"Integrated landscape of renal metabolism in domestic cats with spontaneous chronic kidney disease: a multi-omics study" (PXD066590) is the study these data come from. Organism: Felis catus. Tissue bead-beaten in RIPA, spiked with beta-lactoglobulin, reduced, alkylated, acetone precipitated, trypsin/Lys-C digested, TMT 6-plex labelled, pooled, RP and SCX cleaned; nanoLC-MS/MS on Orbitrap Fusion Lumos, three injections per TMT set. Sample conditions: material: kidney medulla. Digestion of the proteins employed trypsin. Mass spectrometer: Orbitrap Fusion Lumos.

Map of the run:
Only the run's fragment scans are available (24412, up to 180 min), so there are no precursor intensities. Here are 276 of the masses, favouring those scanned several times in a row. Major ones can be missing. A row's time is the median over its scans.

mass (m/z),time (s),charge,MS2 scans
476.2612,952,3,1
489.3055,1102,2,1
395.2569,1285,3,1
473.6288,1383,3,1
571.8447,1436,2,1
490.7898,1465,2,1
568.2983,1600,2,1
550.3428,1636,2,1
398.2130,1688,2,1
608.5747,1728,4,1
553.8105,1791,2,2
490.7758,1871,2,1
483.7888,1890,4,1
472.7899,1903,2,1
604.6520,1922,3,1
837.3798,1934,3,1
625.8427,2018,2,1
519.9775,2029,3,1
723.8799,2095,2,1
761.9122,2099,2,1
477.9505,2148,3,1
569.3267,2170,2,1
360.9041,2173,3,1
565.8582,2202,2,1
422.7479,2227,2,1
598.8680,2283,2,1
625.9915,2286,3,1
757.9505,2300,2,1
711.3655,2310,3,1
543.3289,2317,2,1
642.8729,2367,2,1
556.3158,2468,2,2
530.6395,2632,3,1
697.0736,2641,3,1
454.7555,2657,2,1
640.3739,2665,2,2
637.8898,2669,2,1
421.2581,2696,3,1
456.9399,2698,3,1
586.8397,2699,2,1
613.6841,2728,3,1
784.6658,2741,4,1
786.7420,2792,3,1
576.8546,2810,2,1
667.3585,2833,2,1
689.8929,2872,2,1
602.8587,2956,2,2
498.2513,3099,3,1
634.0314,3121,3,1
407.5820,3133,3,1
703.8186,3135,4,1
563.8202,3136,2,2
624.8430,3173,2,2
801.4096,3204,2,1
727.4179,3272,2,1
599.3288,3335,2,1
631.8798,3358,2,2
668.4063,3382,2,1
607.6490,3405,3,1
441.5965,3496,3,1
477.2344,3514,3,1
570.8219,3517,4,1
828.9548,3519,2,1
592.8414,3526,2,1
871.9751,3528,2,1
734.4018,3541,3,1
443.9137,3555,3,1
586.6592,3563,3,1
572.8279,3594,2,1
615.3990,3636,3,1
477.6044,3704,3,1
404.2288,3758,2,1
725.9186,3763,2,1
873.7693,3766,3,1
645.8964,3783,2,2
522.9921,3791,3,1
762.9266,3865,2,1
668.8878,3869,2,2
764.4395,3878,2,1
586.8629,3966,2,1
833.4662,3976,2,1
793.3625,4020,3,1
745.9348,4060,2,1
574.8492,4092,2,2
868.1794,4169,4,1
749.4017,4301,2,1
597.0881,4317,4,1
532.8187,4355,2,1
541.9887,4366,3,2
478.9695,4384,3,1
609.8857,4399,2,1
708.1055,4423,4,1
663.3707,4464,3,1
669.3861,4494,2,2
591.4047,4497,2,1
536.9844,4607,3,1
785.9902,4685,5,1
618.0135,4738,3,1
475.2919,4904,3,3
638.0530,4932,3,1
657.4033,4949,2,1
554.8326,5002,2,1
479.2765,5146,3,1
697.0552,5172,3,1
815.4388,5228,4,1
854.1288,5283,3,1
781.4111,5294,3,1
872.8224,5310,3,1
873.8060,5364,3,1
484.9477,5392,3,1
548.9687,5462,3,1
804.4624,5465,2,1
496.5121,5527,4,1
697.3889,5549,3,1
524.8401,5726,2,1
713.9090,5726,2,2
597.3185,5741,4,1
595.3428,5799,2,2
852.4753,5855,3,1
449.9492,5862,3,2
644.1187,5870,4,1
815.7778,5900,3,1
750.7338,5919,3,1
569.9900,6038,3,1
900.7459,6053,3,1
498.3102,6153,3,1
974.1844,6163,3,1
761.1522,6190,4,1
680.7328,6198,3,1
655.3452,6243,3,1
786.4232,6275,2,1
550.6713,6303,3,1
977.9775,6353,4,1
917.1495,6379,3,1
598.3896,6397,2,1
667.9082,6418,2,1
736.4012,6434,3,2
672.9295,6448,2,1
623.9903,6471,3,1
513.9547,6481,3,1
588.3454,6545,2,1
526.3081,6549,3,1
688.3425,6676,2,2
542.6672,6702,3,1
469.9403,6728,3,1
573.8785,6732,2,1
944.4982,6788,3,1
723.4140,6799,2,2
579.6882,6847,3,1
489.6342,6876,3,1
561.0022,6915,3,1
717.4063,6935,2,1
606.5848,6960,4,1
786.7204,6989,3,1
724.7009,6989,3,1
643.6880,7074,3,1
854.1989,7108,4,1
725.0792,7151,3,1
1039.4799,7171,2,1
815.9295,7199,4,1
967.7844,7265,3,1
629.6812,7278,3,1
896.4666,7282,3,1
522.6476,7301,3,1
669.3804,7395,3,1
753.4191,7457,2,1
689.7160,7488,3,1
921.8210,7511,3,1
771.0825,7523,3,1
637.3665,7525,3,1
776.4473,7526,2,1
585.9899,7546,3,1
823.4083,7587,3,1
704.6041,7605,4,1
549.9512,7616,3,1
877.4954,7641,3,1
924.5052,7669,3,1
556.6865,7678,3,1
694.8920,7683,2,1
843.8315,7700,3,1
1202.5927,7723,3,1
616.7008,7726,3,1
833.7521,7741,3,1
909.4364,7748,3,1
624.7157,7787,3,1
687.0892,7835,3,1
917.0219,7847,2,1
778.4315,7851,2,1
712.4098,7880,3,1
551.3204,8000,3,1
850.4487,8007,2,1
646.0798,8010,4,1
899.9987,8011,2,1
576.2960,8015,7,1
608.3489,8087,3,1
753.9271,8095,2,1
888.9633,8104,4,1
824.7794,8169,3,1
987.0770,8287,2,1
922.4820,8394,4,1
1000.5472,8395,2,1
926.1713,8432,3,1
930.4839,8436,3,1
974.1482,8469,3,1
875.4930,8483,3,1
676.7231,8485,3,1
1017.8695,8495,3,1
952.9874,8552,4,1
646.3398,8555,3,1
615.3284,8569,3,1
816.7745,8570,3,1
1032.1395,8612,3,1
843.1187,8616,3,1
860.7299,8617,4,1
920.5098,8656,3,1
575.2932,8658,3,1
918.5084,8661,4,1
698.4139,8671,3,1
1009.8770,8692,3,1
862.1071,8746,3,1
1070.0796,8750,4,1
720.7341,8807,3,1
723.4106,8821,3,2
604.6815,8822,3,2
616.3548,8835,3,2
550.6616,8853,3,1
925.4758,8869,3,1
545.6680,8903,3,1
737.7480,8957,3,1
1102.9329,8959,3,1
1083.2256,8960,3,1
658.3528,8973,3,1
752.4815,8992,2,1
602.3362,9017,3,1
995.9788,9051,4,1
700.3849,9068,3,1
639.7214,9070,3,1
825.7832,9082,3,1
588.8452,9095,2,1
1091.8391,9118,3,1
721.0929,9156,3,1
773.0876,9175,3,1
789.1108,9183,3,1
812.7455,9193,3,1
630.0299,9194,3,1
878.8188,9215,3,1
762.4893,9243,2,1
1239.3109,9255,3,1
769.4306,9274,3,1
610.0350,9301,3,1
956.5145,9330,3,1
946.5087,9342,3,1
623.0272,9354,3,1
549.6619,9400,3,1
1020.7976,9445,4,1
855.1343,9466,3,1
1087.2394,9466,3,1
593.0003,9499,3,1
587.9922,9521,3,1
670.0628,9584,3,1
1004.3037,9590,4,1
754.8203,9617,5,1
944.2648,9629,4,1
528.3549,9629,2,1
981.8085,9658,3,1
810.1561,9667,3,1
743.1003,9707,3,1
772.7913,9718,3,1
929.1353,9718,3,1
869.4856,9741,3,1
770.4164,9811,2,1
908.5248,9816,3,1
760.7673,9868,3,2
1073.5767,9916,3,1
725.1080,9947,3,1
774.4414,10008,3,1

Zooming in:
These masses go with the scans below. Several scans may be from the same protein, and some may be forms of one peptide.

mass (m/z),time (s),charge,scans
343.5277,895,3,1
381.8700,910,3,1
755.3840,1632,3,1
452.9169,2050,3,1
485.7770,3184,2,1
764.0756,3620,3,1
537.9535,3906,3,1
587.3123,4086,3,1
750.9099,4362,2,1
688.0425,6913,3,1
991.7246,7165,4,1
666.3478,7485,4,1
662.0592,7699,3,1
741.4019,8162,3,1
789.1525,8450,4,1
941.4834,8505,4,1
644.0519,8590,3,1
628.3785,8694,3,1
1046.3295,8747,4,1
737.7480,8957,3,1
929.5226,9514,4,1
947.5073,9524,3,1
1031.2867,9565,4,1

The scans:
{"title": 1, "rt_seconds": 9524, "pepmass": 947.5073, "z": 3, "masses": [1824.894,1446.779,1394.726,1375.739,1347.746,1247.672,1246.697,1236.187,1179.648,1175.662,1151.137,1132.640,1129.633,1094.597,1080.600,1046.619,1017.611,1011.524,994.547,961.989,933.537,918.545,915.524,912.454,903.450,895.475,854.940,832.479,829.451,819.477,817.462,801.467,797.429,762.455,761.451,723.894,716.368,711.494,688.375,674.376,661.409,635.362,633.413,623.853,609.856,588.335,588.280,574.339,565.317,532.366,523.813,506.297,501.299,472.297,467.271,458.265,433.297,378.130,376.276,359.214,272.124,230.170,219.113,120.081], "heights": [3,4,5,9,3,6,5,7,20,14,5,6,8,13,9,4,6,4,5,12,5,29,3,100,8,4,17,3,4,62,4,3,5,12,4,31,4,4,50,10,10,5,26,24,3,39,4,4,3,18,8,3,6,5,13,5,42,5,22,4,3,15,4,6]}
Peak assignments:
y1 +K(tmt) 376.276
y2 +G 433.297
y3 +V 532.366
y4 +T 633.413
y5 +E 762.455
y6 +G 819.477
y7 +V 918.545
y8 +V 1017.611
y9 +D 1132.640
y10 +D 1247.672
y11 +F 1394.726
b2 +(tmt)-RD 501.299
b4 +FI 761.451
b6 +AT 933.537
b6(2+) 467.271
b7 +L 1046.619
b7(2+) 523.813
b8 +E 1175.662
b8(2+) 588.335
b9 +A 1246.697
b9(2+) 623.853
b10 +E 1375.739
b10(2+) 688.375
b11 +A 1446.779
b11(2+) 723.894
b12(2+) +F 797.429
b13(2+) +D 854.940
b14(2+) +D 912.454
b15(2+) +V 961.989
b16(2+) +V 1011.524
y6-18 801.467
b6-18 915.524
b6-18(2+) 458.265
b14-18(2+) 903.450
a10 1347.746
int AF 219.113
int AEA 272.124
int FDD 378.130
immonium F 120.081
cleaved tag 230.170
Candidates: {"(tmt)-RDFIATLEAEAFDDVVGETVGK(tmt)": 0.99}
Source protein: Microtubule-associated protein (MAP4, A0ABI8AQL9)

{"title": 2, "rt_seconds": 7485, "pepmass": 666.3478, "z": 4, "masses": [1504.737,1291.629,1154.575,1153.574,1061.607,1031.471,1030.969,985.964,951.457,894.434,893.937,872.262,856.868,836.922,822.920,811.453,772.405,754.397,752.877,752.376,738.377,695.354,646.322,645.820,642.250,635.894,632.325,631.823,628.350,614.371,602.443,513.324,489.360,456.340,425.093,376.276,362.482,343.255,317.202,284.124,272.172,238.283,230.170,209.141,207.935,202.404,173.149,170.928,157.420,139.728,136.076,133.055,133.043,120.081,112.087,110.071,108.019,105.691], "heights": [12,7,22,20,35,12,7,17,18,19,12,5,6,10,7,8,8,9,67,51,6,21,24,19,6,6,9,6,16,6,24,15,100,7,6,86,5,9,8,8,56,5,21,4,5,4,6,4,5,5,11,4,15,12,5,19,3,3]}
Peak assignments:
y1 +K(tmt) 376.276
y2 +L 489.360
y3 +L 602.443
b1 +(tmt)-S 317.202
b3 +PV 513.324
b4 +N(deam) 628.350
b6 +GS 772.405
b9 +YFA 1153.574
b10(2+) +H 645.820
b11(2+) +V 695.354
b12(2+) +N 752.376
b15(2+) +PAD 893.937
b18(2+) +GGC(cam) 1030.969
b6-18 754.397
int PAD 284.124
immonium H 110.071
immonium F 120.081
immonium C(cam) 133.043
immonium Y 136.076
cleaved tag 230.170
b10(2+)+i 646.322
b12(2+)+i 752.877
b15(2+)+i 894.434
b18(2+)+i 1031.471
b9+i 1154.575
Candidates: {"(tmt)-SPVN(deam)GSYFAHVNPADGGC(cam)LLK(tmt)": 0.99}
Source protein: Chromosome 11 open reading frame 54 (CD1H11orf54, A0ABI7XIT2)

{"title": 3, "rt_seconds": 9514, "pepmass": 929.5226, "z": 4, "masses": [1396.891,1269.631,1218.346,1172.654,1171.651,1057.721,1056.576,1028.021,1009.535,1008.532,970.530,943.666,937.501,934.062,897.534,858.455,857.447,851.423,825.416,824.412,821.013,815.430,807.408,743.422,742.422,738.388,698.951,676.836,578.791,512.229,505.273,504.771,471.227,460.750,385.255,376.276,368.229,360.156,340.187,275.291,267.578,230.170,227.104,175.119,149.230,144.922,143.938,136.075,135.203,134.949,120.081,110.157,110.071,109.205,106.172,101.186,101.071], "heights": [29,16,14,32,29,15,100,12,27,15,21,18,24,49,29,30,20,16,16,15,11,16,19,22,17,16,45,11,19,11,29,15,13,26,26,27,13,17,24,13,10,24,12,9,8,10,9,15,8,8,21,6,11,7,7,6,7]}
Peak assignments:
y1 +K(tmt) 376.276
y4 +PLK(tmt) 943.666
y5 +N 1057.721
y8 +PEL 1396.891
y8(2+) 698.951
y10(2+) +IM 821.013
y12(2+) +PE 934.062
b5 815.430
b7 +IQ 1056.576
int PEI 340.187
int PDF 360.156
int PEIM 471.227
immonium Q 101.071
immonium F 120.081
immonium Y 136.075
cleaved tag 230.170
Candidates: {"(tmt)-ILDDEIQPDFYVAVPEIMPELNPLK(tmt)K(tmt) picked at isotope +1": 0.90}
Source protein: Large ribosomal subunit protein uL1m (MRPL1, A0ABI7ZLU2)

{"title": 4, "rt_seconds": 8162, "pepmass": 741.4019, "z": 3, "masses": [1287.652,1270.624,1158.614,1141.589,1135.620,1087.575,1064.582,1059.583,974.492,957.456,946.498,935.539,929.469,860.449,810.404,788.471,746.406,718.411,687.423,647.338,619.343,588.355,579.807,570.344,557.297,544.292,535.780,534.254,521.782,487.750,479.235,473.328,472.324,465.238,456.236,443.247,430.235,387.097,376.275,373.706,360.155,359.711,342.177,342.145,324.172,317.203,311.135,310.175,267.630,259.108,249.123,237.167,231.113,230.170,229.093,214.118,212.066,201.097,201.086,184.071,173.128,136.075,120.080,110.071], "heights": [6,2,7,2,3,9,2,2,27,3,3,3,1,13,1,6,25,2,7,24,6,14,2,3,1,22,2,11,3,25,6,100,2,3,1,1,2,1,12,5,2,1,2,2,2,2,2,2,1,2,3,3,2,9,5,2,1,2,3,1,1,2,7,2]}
Peak assignments:
y1 +K(tmt) 376.275
y2 +P 473.328
y2(2+) 237.167
y3 +D 588.355
y4 +V 687.423
y5 +T 788.471
y6 +F 935.539
y7 +E 1064.582
y8 +A 1135.620
b1 +(tmt)-S 317.203
b3 +GC(cam) 534.254
b4 +I 647.338
b5 +V 746.406
b6 +N 860.449
b7 +N 974.492
b8 +L 1087.575
b9 +A 1158.614
b10 +E 1287.652
y3-18 570.344
b9-17 1141.589
b10-17 1270.624
a4 619.343
a5 718.411
a7 946.498
a8 1059.583
int AE 201.086
int NN-28 201.097
int VN 214.118
int NN 229.093
int FT-18 231.113
int FT 249.123
int NNL 342.177
immonium F 120.080
cleaved tag 230.170
Candidates: {"(tmt)-SGC(cam)IVNNLAEFTVDPK(tmt)": 0.99}
Source protein: Calponin-homology (CH) domain-containing protein (FLNB, A0ABI7YC43)

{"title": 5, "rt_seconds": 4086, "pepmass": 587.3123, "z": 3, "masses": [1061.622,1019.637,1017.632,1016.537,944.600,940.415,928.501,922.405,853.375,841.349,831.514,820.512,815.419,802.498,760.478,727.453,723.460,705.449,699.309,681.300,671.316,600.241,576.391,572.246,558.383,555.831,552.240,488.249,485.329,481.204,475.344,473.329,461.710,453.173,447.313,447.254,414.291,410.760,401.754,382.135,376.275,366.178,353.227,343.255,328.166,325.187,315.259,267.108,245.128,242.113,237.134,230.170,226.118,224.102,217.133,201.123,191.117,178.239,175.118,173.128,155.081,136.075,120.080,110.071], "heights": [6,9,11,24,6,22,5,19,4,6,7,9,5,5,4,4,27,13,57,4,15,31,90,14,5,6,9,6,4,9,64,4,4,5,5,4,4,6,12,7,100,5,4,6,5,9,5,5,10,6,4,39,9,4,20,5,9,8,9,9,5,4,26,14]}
Peak assignments:
y1 +K(tmt) 376.275
y2 +V 475.344
y3 +T 576.391
y4 +F 723.460
y5 +P 820.512
y5(2+) 410.760
y8 +PGS 1061.622
b5 600.241
b6 +V 699.309
b8 +PG 853.375
b9 +S 940.415
y3-18 558.383
y4-18 705.449
y4-18(2+) 353.227
y5-18 802.498
y5-18(2+) 401.754
b6-18 681.300
b9-18 922.405
b9-18(2+) 461.710
a2 191.117
a5 572.246
a6 671.316
int PG 155.081
int TV-28 173.128
int TV 201.123
int PF-28 217.133
int PGS-18 224.102
int HV 237.134
int PGS 242.113
int PF 245.128
int EH 267.108
int EHV 366.178
int DEH 382.135
int ADEH 453.173
int DEHV 481.204
immonium H 110.071
immonium F 120.080
cleaved tag 230.170
Candidates: {"FADEHVPGSPFTVK(tmt)": 0.99}
Source protein: Calponin-homology (CH) domain-containing protein (FLNB, A0ABI7YC43)

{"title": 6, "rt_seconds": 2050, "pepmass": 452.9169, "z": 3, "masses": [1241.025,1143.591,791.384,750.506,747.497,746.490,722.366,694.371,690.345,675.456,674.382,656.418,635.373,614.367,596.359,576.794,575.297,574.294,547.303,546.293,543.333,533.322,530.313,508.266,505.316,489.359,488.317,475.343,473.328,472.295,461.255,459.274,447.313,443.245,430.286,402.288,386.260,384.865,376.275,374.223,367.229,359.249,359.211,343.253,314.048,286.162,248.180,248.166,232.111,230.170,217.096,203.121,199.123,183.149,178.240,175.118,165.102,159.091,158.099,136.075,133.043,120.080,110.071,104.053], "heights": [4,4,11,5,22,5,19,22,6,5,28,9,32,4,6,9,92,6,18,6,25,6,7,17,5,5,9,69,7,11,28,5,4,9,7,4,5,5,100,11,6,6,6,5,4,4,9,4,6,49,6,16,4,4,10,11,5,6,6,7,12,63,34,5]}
Peak assignments:
y1 +K(tmt) 376.275
y2 +V 475.343
y3 +C(cam) 635.373
b2 +(tmt)-GS 374.223
b3 +S 461.255
b4 +N 575.297
b5 +F 722.366
y1-17 359.249
b3-18 443.245
a4 547.303
a5 694.371
immonium F 120.080
immonium C(cam) 133.043
cleaved tag 230.170
Candidates: {"(tmt)-GSSNFC(cam)VK(tmt)": 0.99}
Source protein: a variant or close relative of S-adenosyl-L-homocysteine hydrolase NAD binding domain-containing protein (AHCYL2, A0ABI7WU73)

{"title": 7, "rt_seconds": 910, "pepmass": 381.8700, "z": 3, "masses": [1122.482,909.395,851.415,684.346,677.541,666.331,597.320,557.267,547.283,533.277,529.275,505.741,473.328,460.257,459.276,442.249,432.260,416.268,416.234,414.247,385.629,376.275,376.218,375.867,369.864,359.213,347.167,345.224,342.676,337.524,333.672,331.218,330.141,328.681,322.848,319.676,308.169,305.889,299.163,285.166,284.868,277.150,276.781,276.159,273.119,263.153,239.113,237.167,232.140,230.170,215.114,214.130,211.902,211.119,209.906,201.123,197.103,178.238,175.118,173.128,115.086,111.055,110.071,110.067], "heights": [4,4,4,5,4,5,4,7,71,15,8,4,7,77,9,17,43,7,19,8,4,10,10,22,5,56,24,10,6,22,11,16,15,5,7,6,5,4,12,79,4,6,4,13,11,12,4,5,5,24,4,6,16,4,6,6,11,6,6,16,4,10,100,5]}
Peak assignments:
y3 +GRD 347.167
y5 +SI 547.283
b1 +(tmt)-E 359.213
b2 +T 460.257
b3 +H 597.320
b3(2+) 299.163
b4 +S 684.346
b4(2+) 342.676
y2-17 273.119
y3-17 330.141
y5-18 529.275
b2-18 442.249
b4-18(2+) 333.672
a1 331.218
precursor-18(3+) 375.867
int SI-28 173.128
int SI 201.123
int TH-28 211.119
int GR 214.130
int TH 239.113
int SIGR 414.247
immonium H 110.071
cleaved tag 230.170
Candidates: {"(tmt)-ETHSIGRD": 0.95}
Source protein: Chromosome 11 open reading frame 54 (CD1H11orf54, A0ABI7XIT2)

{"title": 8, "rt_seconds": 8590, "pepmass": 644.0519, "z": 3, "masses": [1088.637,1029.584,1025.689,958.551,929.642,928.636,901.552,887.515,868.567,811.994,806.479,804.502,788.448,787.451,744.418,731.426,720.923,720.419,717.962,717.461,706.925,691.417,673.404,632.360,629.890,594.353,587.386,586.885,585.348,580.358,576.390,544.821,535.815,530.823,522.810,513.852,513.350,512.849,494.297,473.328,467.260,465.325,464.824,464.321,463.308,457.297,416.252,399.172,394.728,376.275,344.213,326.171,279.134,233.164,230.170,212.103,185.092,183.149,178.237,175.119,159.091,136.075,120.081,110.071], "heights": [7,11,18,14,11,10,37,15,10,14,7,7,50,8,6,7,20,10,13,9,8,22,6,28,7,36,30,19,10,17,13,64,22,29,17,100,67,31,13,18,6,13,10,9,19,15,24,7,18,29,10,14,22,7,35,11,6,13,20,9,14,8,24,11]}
Peak assignments:
y1 +K(tmt) 376.275
y2 +S 463.308
y3 +L 576.390
y4 +D 691.417
y5 +L 804.502
y6 +P 901.552
b4 632.360
b5 +V 731.426
b6 +G 788.448
b7 +V 887.515
b8 +A 958.551
b9 +A 1029.584
y4-18 673.404
int PLD 326.171
immonium F 120.081
cleaved tag 230.170
Candidates: {"(tmt)-SPFAVGVAAPLDLSK(tmt)": 0.99}
Source protein: Calponin-homology (CH) domain-containing protein (FLNB, A0ABI7YC43)

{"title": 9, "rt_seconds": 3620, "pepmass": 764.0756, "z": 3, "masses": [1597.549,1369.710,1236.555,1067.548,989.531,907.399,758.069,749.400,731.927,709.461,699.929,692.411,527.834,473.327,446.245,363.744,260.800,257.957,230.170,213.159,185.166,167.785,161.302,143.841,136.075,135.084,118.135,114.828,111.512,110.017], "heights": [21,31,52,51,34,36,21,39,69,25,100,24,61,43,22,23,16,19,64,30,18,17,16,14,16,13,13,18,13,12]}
Peak assignments:
y2 +PK(tmt) 473.327
y4(2+) +PR 363.744
y7(2+) +INT 527.834
y10(2+) +ITD 692.411
b2 +(tmt)-SE 446.245
b6 907.399
b9 +ITD 1236.555
y4-17 709.461
precursor-18(3+) 758.069
cleaved tag 230.170
Candidates: {"(tmt)-SESQMDITDINTPRPK(tmt)": 0.90}
Source protein: Neprilysin (MME, A0ABI7WS94)

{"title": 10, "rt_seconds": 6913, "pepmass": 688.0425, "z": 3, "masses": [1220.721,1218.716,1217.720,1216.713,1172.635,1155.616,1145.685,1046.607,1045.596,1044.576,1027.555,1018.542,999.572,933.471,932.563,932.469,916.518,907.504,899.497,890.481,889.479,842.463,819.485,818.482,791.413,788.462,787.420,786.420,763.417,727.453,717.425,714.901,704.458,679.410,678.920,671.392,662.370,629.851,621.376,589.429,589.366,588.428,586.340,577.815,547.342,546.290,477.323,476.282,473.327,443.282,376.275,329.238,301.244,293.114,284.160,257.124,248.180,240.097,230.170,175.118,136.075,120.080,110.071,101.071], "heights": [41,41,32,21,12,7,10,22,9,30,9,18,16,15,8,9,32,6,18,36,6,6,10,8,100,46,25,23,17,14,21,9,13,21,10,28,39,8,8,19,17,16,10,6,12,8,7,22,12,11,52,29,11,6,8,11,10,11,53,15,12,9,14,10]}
Peak assignments:
y1 +R 175.118
y4 +STI 476.282
y5 +L 589.366
y6 +Q 717.425
y7 +A 788.462
y8 +Q 916.518
y9 +Q 1044.576
y10 +Q 1172.635
b1 +(tmt)-V 329.238
b3 +FA 547.342
b4 +D 662.370
b5 +E 791.413
b6 +V 890.481
b7 +Q 1018.542
y8-17 899.497
y9-17 1027.555
y10-17 1155.616
y10-18(2+) 577.815
a1 301.244
a5 763.417
int QQ 257.124
immonium Q 101.071
immonium F 120.080
cleaved tag 230.170
Candidates: {"(tmt)-VFADEVQQQAQLSTIR": 0.99}
Source protein: Eukaryotic translation initiation factor 3 subunit L (EIF3L, A0ABI8A5A2)

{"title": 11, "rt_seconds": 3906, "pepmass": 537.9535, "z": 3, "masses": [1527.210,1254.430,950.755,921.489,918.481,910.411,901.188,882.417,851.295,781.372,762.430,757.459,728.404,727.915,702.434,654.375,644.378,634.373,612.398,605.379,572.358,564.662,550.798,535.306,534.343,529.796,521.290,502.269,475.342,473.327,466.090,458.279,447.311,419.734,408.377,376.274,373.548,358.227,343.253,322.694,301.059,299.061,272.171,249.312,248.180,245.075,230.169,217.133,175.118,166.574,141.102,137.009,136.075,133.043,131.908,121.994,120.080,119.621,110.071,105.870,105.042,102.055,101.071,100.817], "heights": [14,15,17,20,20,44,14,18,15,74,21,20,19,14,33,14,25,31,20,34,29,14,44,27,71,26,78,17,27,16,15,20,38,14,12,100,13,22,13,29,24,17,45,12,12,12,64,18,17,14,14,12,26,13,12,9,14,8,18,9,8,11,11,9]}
Peak assignments:
y1 +K(tmt) 376.274
y2 +A 447.311
y3 +S 534.343
y4 +A 605.379
y5 +P 702.434
b3 +(tmt)-AFS 535.306
b5 +MD 781.372
b6 +E 910.411
a6 882.417
immonium E 102.055
immonium F 120.080
cleaved tag 230.169
Candidates: {"(tmt)-AFSMDEPASAK(tmt)": 0.99}
Source protein: G-protein coupled receptors family 3 profile domain-containing protein (GPRC5C, A0ABI8AC25)

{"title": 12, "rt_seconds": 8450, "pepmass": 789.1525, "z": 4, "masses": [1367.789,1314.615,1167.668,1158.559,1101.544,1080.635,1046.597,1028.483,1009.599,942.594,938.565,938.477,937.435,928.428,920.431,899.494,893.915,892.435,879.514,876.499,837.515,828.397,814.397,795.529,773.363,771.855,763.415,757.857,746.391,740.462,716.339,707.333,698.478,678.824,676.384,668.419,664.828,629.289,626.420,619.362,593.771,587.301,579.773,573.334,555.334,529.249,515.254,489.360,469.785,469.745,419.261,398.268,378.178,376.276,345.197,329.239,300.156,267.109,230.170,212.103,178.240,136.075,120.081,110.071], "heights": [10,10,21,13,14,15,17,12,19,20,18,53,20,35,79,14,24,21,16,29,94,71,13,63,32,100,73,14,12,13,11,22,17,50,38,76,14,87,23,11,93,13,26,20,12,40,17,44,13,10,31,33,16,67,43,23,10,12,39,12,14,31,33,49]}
Peak assignments:
y1 +K(tmt) 376.276
y3 +NE 619.362
y4 +G 676.384
y5 +S 763.415
y6 +L 876.499
y8 +GL 1046.597
b8 938.477
b9 +Y 1101.544
b10 +G 1158.559
y5-17 746.391
b12-18 1314.615
immonium F 120.081
immonium Y 136.075
cleaved tag 230.170
Candidates: {"(tmt)-FVSSSSGGYGSSFAGGLAGSDGLLSGNEK(tmt)": 0.90}
Source protein: IF rod domain-containing protein (KRT19, A0ABI7Z384)

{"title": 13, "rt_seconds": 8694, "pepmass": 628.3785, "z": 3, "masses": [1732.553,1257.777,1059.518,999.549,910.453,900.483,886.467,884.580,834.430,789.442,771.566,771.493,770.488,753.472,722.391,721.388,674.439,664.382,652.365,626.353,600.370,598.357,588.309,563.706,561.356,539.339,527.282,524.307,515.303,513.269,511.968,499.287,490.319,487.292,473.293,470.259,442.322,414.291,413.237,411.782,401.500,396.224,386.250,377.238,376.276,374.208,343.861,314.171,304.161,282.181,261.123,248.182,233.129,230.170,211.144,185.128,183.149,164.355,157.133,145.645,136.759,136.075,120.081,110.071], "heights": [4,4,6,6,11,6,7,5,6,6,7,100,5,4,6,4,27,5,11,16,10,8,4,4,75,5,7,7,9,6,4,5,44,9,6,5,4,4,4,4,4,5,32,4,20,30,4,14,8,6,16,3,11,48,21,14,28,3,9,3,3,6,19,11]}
Peak assignments:
y1 +K(tmt) 376.276
y2 +N 490.319
y3 +A 561.356
y4 +L 674.439
y5 +P 771.493
y5(2+) 386.250
y6 +L 884.580
y9 +PYL 1257.777
b2 +IA 185.128
b3 +E 314.171
b4 +V 413.237
b5 +G 470.259
b6 +G 527.282
b7 +V 626.353
b9 +PY 886.467
b10 +L 999.549
y2-17 473.293
a2 157.133
a6 499.287
a7 598.357
int LP-28 183.149
int LP 211.144
int PY-28 233.129
int PY 261.123
int PLA 282.181
int PYL 374.208
int PLAN 396.224
int PYLL 487.292
immonium Y 136.075
cleaved tag 230.170
Candidates: {"IAEVGGVPYLLPLANK(tmt)": 0.99}
Source protein: Chromosome 11 open reading frame 54 (CD1H11orf54, A0ABI7XIT2)

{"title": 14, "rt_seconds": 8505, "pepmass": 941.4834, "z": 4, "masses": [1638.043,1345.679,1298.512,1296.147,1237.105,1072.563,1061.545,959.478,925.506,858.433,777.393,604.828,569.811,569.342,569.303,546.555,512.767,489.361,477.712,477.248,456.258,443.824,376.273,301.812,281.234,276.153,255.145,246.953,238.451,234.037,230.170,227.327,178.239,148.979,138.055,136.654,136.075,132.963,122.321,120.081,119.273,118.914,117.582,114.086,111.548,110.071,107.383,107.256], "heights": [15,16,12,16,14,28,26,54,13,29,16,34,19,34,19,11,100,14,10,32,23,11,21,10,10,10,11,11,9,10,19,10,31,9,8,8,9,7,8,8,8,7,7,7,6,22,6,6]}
Peak assignments:
y4 456.258
y5 +L 569.342
y8 +SSD 858.433
y9 +T 959.478
y10 +I 1072.563
b6(2+) 477.248
b7(2+) +A 512.767
b8(2+) +L 569.303
b9(2+) +A 604.828
b12(2+) +VMD 777.393
y2-17 255.145
b21-18(2+) 1237.105
immonium H 110.071
cleaved tag 230.170
Candidates: {"(tmt)-IHSQEEALAVMDVLHAM(ox)GPDTVVITSSDLPSPR picked at isotope +2": 0.80}
Source protein: Pyridoxal kinase (PDXK, A0ABI7XNQ4), if the peptide is right

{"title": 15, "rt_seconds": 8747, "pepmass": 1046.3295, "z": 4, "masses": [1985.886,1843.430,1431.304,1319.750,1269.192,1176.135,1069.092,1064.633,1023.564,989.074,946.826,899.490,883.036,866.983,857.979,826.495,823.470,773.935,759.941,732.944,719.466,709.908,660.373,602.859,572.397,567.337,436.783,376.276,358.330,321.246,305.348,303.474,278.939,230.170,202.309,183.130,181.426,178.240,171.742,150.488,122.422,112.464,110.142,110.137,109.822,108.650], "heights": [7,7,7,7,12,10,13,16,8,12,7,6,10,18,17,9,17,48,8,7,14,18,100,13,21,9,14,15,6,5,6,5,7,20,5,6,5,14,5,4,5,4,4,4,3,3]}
Peak assignments:
y1 +K(tmt) 376.276
y3 +PV 572.397
y4 +F 719.466
y7 +PFT 1064.633
y10(2+) +TK(tmt)E 826.495
y11(2+) +L 883.036
y13(2+) +PD 989.074
y14(2+) +C(cam) 1069.092
y16(2+) +VD 1176.135
y18(2+) +SV 1269.192
b4(2+) 436.783
b6(2+) +NF 567.337
b7(2+) +A 602.859
b8(2+) +D 660.373
b9(2+) +V 709.908
b10(2+) +Q 773.935
b11(2+) +V 823.470
b12(2+) +S 866.983
b15(2+) +VVD 1023.564
b12-18(2+) 857.979
cleaved tag 230.170
Candidates: {"(tmt)-GLK(tmt)DNFADVQVSVVDC(cam)PDLTK(tmt)EPFTFPVK(tmt)": 0.99}
Source protein: Chromosome 11 open reading frame 54 (CD1H11orf54, A0ABI7XIT2)

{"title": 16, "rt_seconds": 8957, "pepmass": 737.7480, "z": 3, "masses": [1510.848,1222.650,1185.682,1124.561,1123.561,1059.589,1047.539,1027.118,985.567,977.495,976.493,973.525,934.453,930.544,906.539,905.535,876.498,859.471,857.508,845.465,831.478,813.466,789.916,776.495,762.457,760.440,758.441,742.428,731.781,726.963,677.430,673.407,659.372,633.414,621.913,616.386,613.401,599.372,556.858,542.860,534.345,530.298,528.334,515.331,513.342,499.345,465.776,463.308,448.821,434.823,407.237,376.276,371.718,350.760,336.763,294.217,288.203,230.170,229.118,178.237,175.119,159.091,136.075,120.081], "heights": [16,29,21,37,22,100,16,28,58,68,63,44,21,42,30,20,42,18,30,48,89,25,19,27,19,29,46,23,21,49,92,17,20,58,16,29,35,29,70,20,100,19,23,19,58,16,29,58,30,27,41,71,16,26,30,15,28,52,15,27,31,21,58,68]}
Peak assignments:
y1 +K(tmt) 376.276
y2 +S 463.308
y3 +A 534.345
y4 +V 633.414
y5 +E 762.457
y6 +N 876.498
b4 616.386
b5 +G 673.407
b6 +S 760.440
b7 +A 831.478
b8 +V 930.544
b9 +E 1059.589
b10 +Y 1222.650
y6-17 859.471
y13-17(2+) 789.916
b6-18 742.428
b7-18 813.466
immonium Y 136.075
cleaved tag 230.170
Candidates: {"(tmt)-SISVGSAVEYLNEVASK(tmt)": 0.99}
Source protein: Vitellogenin domain-containing protein (APOB, A0ABI7X5H2)
Probably mixed in: (tmt)-K(tmt)LPVESIQVVLEELR, charge 3, m/z 737.46; its peaks: y1 175.119, y2 288.203, y5 659.372, y6 758.441, y7 857.508, y8 985.567, y10 1185.682, y13 1510.848

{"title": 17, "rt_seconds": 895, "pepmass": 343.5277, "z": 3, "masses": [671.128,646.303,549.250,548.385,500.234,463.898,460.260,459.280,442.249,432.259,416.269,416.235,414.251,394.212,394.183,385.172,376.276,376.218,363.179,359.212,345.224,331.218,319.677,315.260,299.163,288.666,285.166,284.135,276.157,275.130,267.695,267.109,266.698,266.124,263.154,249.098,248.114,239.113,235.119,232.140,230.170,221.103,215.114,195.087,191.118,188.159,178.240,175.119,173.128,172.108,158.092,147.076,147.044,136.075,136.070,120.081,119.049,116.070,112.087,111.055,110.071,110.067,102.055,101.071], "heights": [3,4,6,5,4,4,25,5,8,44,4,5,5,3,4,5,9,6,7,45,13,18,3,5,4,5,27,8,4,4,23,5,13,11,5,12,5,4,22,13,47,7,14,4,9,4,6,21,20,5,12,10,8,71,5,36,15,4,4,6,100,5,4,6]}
Relative to scan 7, the neutral mass is about 115.03 Da lighter. Recurring here: scan 7's b1, b2 and b3(2+). Shifted by that mass: scan 7's y3 to 232.140 (y2 here), y5 to 432.259 (y4 here).
Peak assignments:
y1 +R 175.119
y2 +G 232.140
y3 +I 345.224
y4 +S 432.259
b1 +(tmt)-E 359.212
b2 +T 460.260
b3(2+) +H 299.163
y1-17 158.092
y2-17 215.114
y5-18(2+) 276.157
b2-18 442.249
a1 331.218
int TH-18 221.103
int TH 239.113
immonium E 102.055
immonium H 110.071
immonium R-17 112.087
cleaved tag 230.170
Candidates: {"(tmt)-ETHSIGR": 0.99}
Source protein: Chromosome 11 open reading frame 54 (CD1H11orf54, A0ABI7XIT2)

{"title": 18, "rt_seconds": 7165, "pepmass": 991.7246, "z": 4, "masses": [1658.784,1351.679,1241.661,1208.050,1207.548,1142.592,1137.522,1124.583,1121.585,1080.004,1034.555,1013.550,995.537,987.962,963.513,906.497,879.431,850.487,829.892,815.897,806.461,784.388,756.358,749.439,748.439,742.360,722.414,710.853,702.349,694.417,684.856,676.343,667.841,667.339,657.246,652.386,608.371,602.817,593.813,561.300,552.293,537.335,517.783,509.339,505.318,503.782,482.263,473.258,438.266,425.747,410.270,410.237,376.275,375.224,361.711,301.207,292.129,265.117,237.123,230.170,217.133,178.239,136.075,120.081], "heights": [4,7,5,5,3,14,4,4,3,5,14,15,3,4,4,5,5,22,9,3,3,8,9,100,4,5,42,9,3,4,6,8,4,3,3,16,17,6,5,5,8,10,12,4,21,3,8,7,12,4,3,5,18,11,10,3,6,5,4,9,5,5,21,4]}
Peak assignments:
y1 +K(tmt) 376.275
y2 +E 505.318
y3 +F 652.386
y4 +P 749.439
y4(2+) 375.224
y5 +T 850.487
y5(2+) 425.747
y6 +Y 1013.550
y7 +E 1142.592
y8 +V 1241.661
b1 +(tmt)-A 301.207
b2 +H 438.266
b3 +V 537.335
b4 +A 608.371
b5 +N 722.414
b5(2+) 361.711
b6(2+) +P 410.237
b7 +S 906.497
b8 +G 963.513
b8(2+) 482.263
b9 +A 1034.555
b9(2+) 517.783
b10 +S 1121.585
b10(2+) 561.300
b12 +TE 1351.679
b12(2+) 676.343
b13(2+) +C(cam) 756.358
b14 +F 1658.784
b14(2+) 829.892
b15(2+) +V 879.431
b19(2+) 1080.004
b20(2+) +D 1137.522
y6-18 995.537
y7-18 1124.583
b8-18(2+) 473.258
b10-18(2+) 552.293
b11-18(2+) 602.817
b12-18(2+) 667.339
b22-18(2+) 1207.548
a2 410.270
a3 509.339
a5 694.417
int TY-28 237.123
int TY 265.117
int YQ 292.129
immonium F 120.081
immonium Y 136.075
cleaved tag 230.170
b12-18(2+)+i 667.841
b22-18(2+)+i 1208.050
Candidates: {"(tmt)-AHVANPSGASTEC(cam)FVTDNADGTYQVEYTPFEK(tmt)": 0.99}
Source protein: Calponin-homology (CH) domain-containing protein (FLNB, A0ABI7YC43)

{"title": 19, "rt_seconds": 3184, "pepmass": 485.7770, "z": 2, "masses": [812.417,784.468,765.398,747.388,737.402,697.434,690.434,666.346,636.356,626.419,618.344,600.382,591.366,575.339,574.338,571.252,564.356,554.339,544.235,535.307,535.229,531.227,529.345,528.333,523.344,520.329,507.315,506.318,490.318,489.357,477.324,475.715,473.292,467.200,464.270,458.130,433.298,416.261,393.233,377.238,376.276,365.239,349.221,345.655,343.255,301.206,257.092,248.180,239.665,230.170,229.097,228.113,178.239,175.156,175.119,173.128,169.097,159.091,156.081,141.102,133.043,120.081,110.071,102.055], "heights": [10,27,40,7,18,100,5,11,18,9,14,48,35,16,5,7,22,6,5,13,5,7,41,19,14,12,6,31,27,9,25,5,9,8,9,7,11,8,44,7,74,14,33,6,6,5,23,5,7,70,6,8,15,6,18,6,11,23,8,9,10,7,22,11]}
Peak assignments: none
Candidates: no reliable match

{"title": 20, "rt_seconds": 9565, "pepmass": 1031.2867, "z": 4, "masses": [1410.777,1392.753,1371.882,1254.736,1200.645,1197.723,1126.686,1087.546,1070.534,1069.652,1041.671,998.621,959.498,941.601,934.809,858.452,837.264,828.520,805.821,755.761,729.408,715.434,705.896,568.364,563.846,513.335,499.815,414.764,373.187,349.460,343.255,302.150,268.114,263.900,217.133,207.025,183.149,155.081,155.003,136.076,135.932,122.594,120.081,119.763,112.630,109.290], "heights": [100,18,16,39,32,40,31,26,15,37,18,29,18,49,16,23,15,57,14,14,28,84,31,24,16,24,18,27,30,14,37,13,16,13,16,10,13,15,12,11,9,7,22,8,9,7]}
Peak assignments:
y2 +HK(tmt) 513.335
y4 +SE 729.408
y5 +E 858.452
y6 +T 959.498
y7 +Q 1087.546
y8 +I 1200.645
y10 +PI 1410.777
y10(2+) 705.896
b1 +(tmt)-L 343.255
b4 +PGA 568.364
b5 +F 715.434
b6 +I 828.520
b7 +L 941.601
b8 +G 998.621
b9 +A 1069.652
b10 +G 1126.686
b11 +A 1197.723
b12 +G 1254.736
y7-17 1070.534
y10-18 1392.753
a9 1041.671
int PG 155.081
int GPF 302.150
int PFQ 373.187
immonium F 120.081
Candidates: {"(tmt)-LPGAFILGAGAGPFQTVGFNC(cam)EFMPIIQTESEHK(tmt)": 0.99}
Source protein: Chromosome 11 open reading frame 54 (CD1H11orf54, A0ABI7XIT2)

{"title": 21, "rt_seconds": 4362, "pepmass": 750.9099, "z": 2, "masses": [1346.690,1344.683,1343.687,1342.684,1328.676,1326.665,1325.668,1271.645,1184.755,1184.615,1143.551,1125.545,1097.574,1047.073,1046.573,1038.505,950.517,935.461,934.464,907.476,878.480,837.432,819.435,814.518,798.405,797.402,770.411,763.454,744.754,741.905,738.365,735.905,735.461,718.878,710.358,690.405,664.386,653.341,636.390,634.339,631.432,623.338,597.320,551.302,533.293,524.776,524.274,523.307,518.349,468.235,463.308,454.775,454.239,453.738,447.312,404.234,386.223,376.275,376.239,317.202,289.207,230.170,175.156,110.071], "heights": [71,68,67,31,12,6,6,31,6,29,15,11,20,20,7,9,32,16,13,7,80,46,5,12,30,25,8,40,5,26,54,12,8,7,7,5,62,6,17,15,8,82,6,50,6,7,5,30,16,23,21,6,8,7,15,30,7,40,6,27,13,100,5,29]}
Peak assignments:
y1 +K(tmt) 376.275
y2 +S 463.308
y3 +C(cam) 623.338
y4 +D 738.365
y5 +V 837.432
y6 +L 950.517
y7 +F 1097.574
y8 +S 1184.615
b1 +(tmt)-S 317.202
b2 +S 404.234
b3 +F 551.302
b4 +L 664.386
b5 +V 763.454
b6 +D 878.480
b7 +C(cam) 1038.505
b8 +S 1125.545
b2-18 386.223
b3-18 533.293
a1 289.207
a2 376.239
a3 523.307
a4 636.390
a5 735.461
precursor-18(2+) 741.905
cleaved tag 230.170
Candidates: {"(tmt)-SSFLVDC(cam)SK(tmt)": 0.99}
Source protein: Calponin-homology (CH) domain-containing protein (FLNB, A0ABI7YC43)
Probably mixed in: (tmt)-FQEYHIQQNEALAAK(tmt), charge 3, m/z 750.08; its peaks: y2 447.312, y3 518.349, y4 631.432, b3 634.339, b4 797.402, b5 934.464

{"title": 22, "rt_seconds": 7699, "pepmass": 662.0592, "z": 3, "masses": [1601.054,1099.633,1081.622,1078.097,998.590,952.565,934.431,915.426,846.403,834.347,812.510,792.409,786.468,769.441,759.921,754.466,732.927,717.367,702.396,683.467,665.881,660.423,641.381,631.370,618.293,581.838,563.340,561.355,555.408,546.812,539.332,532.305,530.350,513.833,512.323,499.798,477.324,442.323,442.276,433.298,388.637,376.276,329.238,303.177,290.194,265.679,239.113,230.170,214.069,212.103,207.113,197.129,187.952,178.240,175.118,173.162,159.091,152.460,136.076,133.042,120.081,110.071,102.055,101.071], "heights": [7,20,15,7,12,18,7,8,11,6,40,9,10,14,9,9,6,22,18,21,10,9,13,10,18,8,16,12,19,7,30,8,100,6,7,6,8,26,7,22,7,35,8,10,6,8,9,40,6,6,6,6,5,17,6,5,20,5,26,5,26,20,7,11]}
Peak assignments:
y1 +K(tmt) 376.276
y2 +G 433.298
y3 +P 530.350
y3(2+) 265.679
y5 +QQ 786.468
b1 +(tmt)-V 329.238
b2 +L 442.323
b3 +I 555.408
b4 +Q 683.467
b5 +E 812.510
b6 +W 998.590
b7 +T 1099.633
y4-17 641.381
y5-17 769.441
b7-18 1081.622
immonium Q 101.071
immonium E 102.055
immonium W 159.091
cleaved tag 230.170
Candidates: {"(tmt)-VLIQEWTVQQPGK(tmt)": 0.99}
Source protein: von Willebrand factor (VWF, A0ABI7ZWC1)

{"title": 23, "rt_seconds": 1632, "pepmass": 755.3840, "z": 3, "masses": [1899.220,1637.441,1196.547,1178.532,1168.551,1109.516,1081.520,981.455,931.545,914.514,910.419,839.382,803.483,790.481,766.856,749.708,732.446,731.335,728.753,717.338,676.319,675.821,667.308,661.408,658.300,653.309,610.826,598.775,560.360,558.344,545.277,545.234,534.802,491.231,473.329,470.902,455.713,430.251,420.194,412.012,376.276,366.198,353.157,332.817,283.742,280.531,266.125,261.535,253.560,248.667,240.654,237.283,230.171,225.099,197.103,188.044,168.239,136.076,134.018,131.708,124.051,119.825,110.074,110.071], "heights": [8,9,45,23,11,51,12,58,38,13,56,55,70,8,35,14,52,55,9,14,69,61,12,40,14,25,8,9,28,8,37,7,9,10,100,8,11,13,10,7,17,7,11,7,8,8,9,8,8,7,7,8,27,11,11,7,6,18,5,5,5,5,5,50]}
Peak assignments:
y1 +K(tmt) 376.276
y2 +P 473.329
y3 +S 560.360
y4 +T 661.408
y5 +A 732.446
y6 +A 803.483
y7 +Q 931.545
y8(2+) +H 534.802
b2 +(tmt)-AE 430.251
b3 +D 545.277
b4 +M 676.319
b5 +Y 839.382
b6 +A 910.419
b7 +A 981.455
b8 +Q 1109.516
b9 +S 1196.547
b10(2+) +H 667.308
b11(2+) +Q 731.335
b12(2+) +A 766.856
y7-17 914.514
b9-18 1178.532
a8 1081.520
a9 1168.551
precursor-17(3+) 749.708
int SH-28 197.103
int SH 225.099
int HQ 266.125
int QSH 353.157
immonium H 110.071
immonium Y 136.076
cleaved tag 230.171
Candidates: {"(tmt)-AEDMYAAQSHQAATSPK(tmt)": 0.99}
Source protein: G-protein coupled receptors family 3 profile domain-containing protein (GPRC5C, A0ABI8AC25)

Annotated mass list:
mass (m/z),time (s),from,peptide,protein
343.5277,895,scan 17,(tmt)-ETHSIGR,CD1H11orf54
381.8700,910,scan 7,(tmt)-ETHSIGRD,CD1H11orf54
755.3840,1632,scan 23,(tmt)-AEDMYAAQSHQAATSPK(tmt),GPRC5C
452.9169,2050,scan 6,(tmt)-GSSNFC(cam)VK(tmt),a variant or close relative of AHCYL2
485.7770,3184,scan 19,no label,-
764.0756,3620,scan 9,(tmt)-SESQMDITDINTPRPK(tmt),MME
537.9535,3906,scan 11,(tmt)-AFSMDEPASAK(tmt),GPRC5C
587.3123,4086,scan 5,FADEHVPGSPFTVK(tmt),FLNB
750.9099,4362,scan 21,(tmt)-SSFLVDC(cam)SK(tmt),FLNB
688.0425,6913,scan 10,(tmt)-VFADEVQQQAQLSTIR,EIF3L
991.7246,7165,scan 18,(tmt)-AHVANPSGASTEC(cam)FVTDNADGTYQVEYTPFEK(tmt),FLNB
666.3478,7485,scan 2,(tmt)-SPVN(deam)GSYFAHVNPADGGC(cam)LLK(tmt),CD1H11orf54
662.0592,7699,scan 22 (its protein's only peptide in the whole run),(tmt)-VLIQEWTVQQPGK(tmt),VWF (rests on one peptide)
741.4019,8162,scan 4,(tmt)-SGC(cam)IVNNLAEFTVDPK(tmt),FLNB
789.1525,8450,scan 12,(tmt)-FVSSSSGGYGSSFAGGLAGSDGLLSGNEK(tmt),KRT19
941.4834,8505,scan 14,(tmt)-IHSQEEALAVMDVLHAM(ox)GPDTVVITSSDLPSPR picked at isotope +2 (uncertain),"PDXK, if the peptide is right"
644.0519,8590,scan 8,(tmt)-SPFAVGVAAPLDLSK(tmt),FLNB
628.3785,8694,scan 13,IAEVGGVPYLLPLANK(tmt),CD1H11orf54
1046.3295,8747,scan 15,(tmt)-GLK(tmt)DNFADVQVSVVDC(cam)PDLTK(tmt)EPFTFPVK(tmt),CD1H11orf54
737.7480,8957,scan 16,(tmt)-SISVGSAVEYLNEVASK(tmt),APOB
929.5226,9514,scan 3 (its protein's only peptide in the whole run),(tmt)-ILDDEIQPDFYVAVPEIMPELNPLK(tmt)K(tmt) picked at isotope +1,MRPL1 (rests on one peptide)
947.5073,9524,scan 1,(tmt)-RDFIATLEAEAFDDVVGETVGK(tmt),MAP4
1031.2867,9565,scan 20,(tmt)-LPGAFILGAGAGPFQTVGFNC(cam)EFMPIIQTESEHK(tmt),CD1H11orf54

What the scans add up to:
- Scans 2, 7, 13, 15, 17 and 20: 6 peptides of Chromosome 11 open reading frame 54 (CD1H11orf54, A0ABI7XIT2). These scans cover residues 6-34, 42-57, 72-126 and 291-298 of its 298 residues.
- Scans 4, 5, 8, 18 and 21: 5 peptides of Calponin-homology (CH) domain-containing protein (FLNB, A0ABI7YC43). These scans cover residues 658-673, 932-946, 1268-1299, 2106-2119 and 2562-2570 of its 2633 residues.
- Scans 11 and 23: 2 peptides of G-protein coupled receptors family 3 profile domain-containing protein (GPRC5C, A0ABI8AC25). These scans cover residues 442-452 and 510-526 of its 542 residues.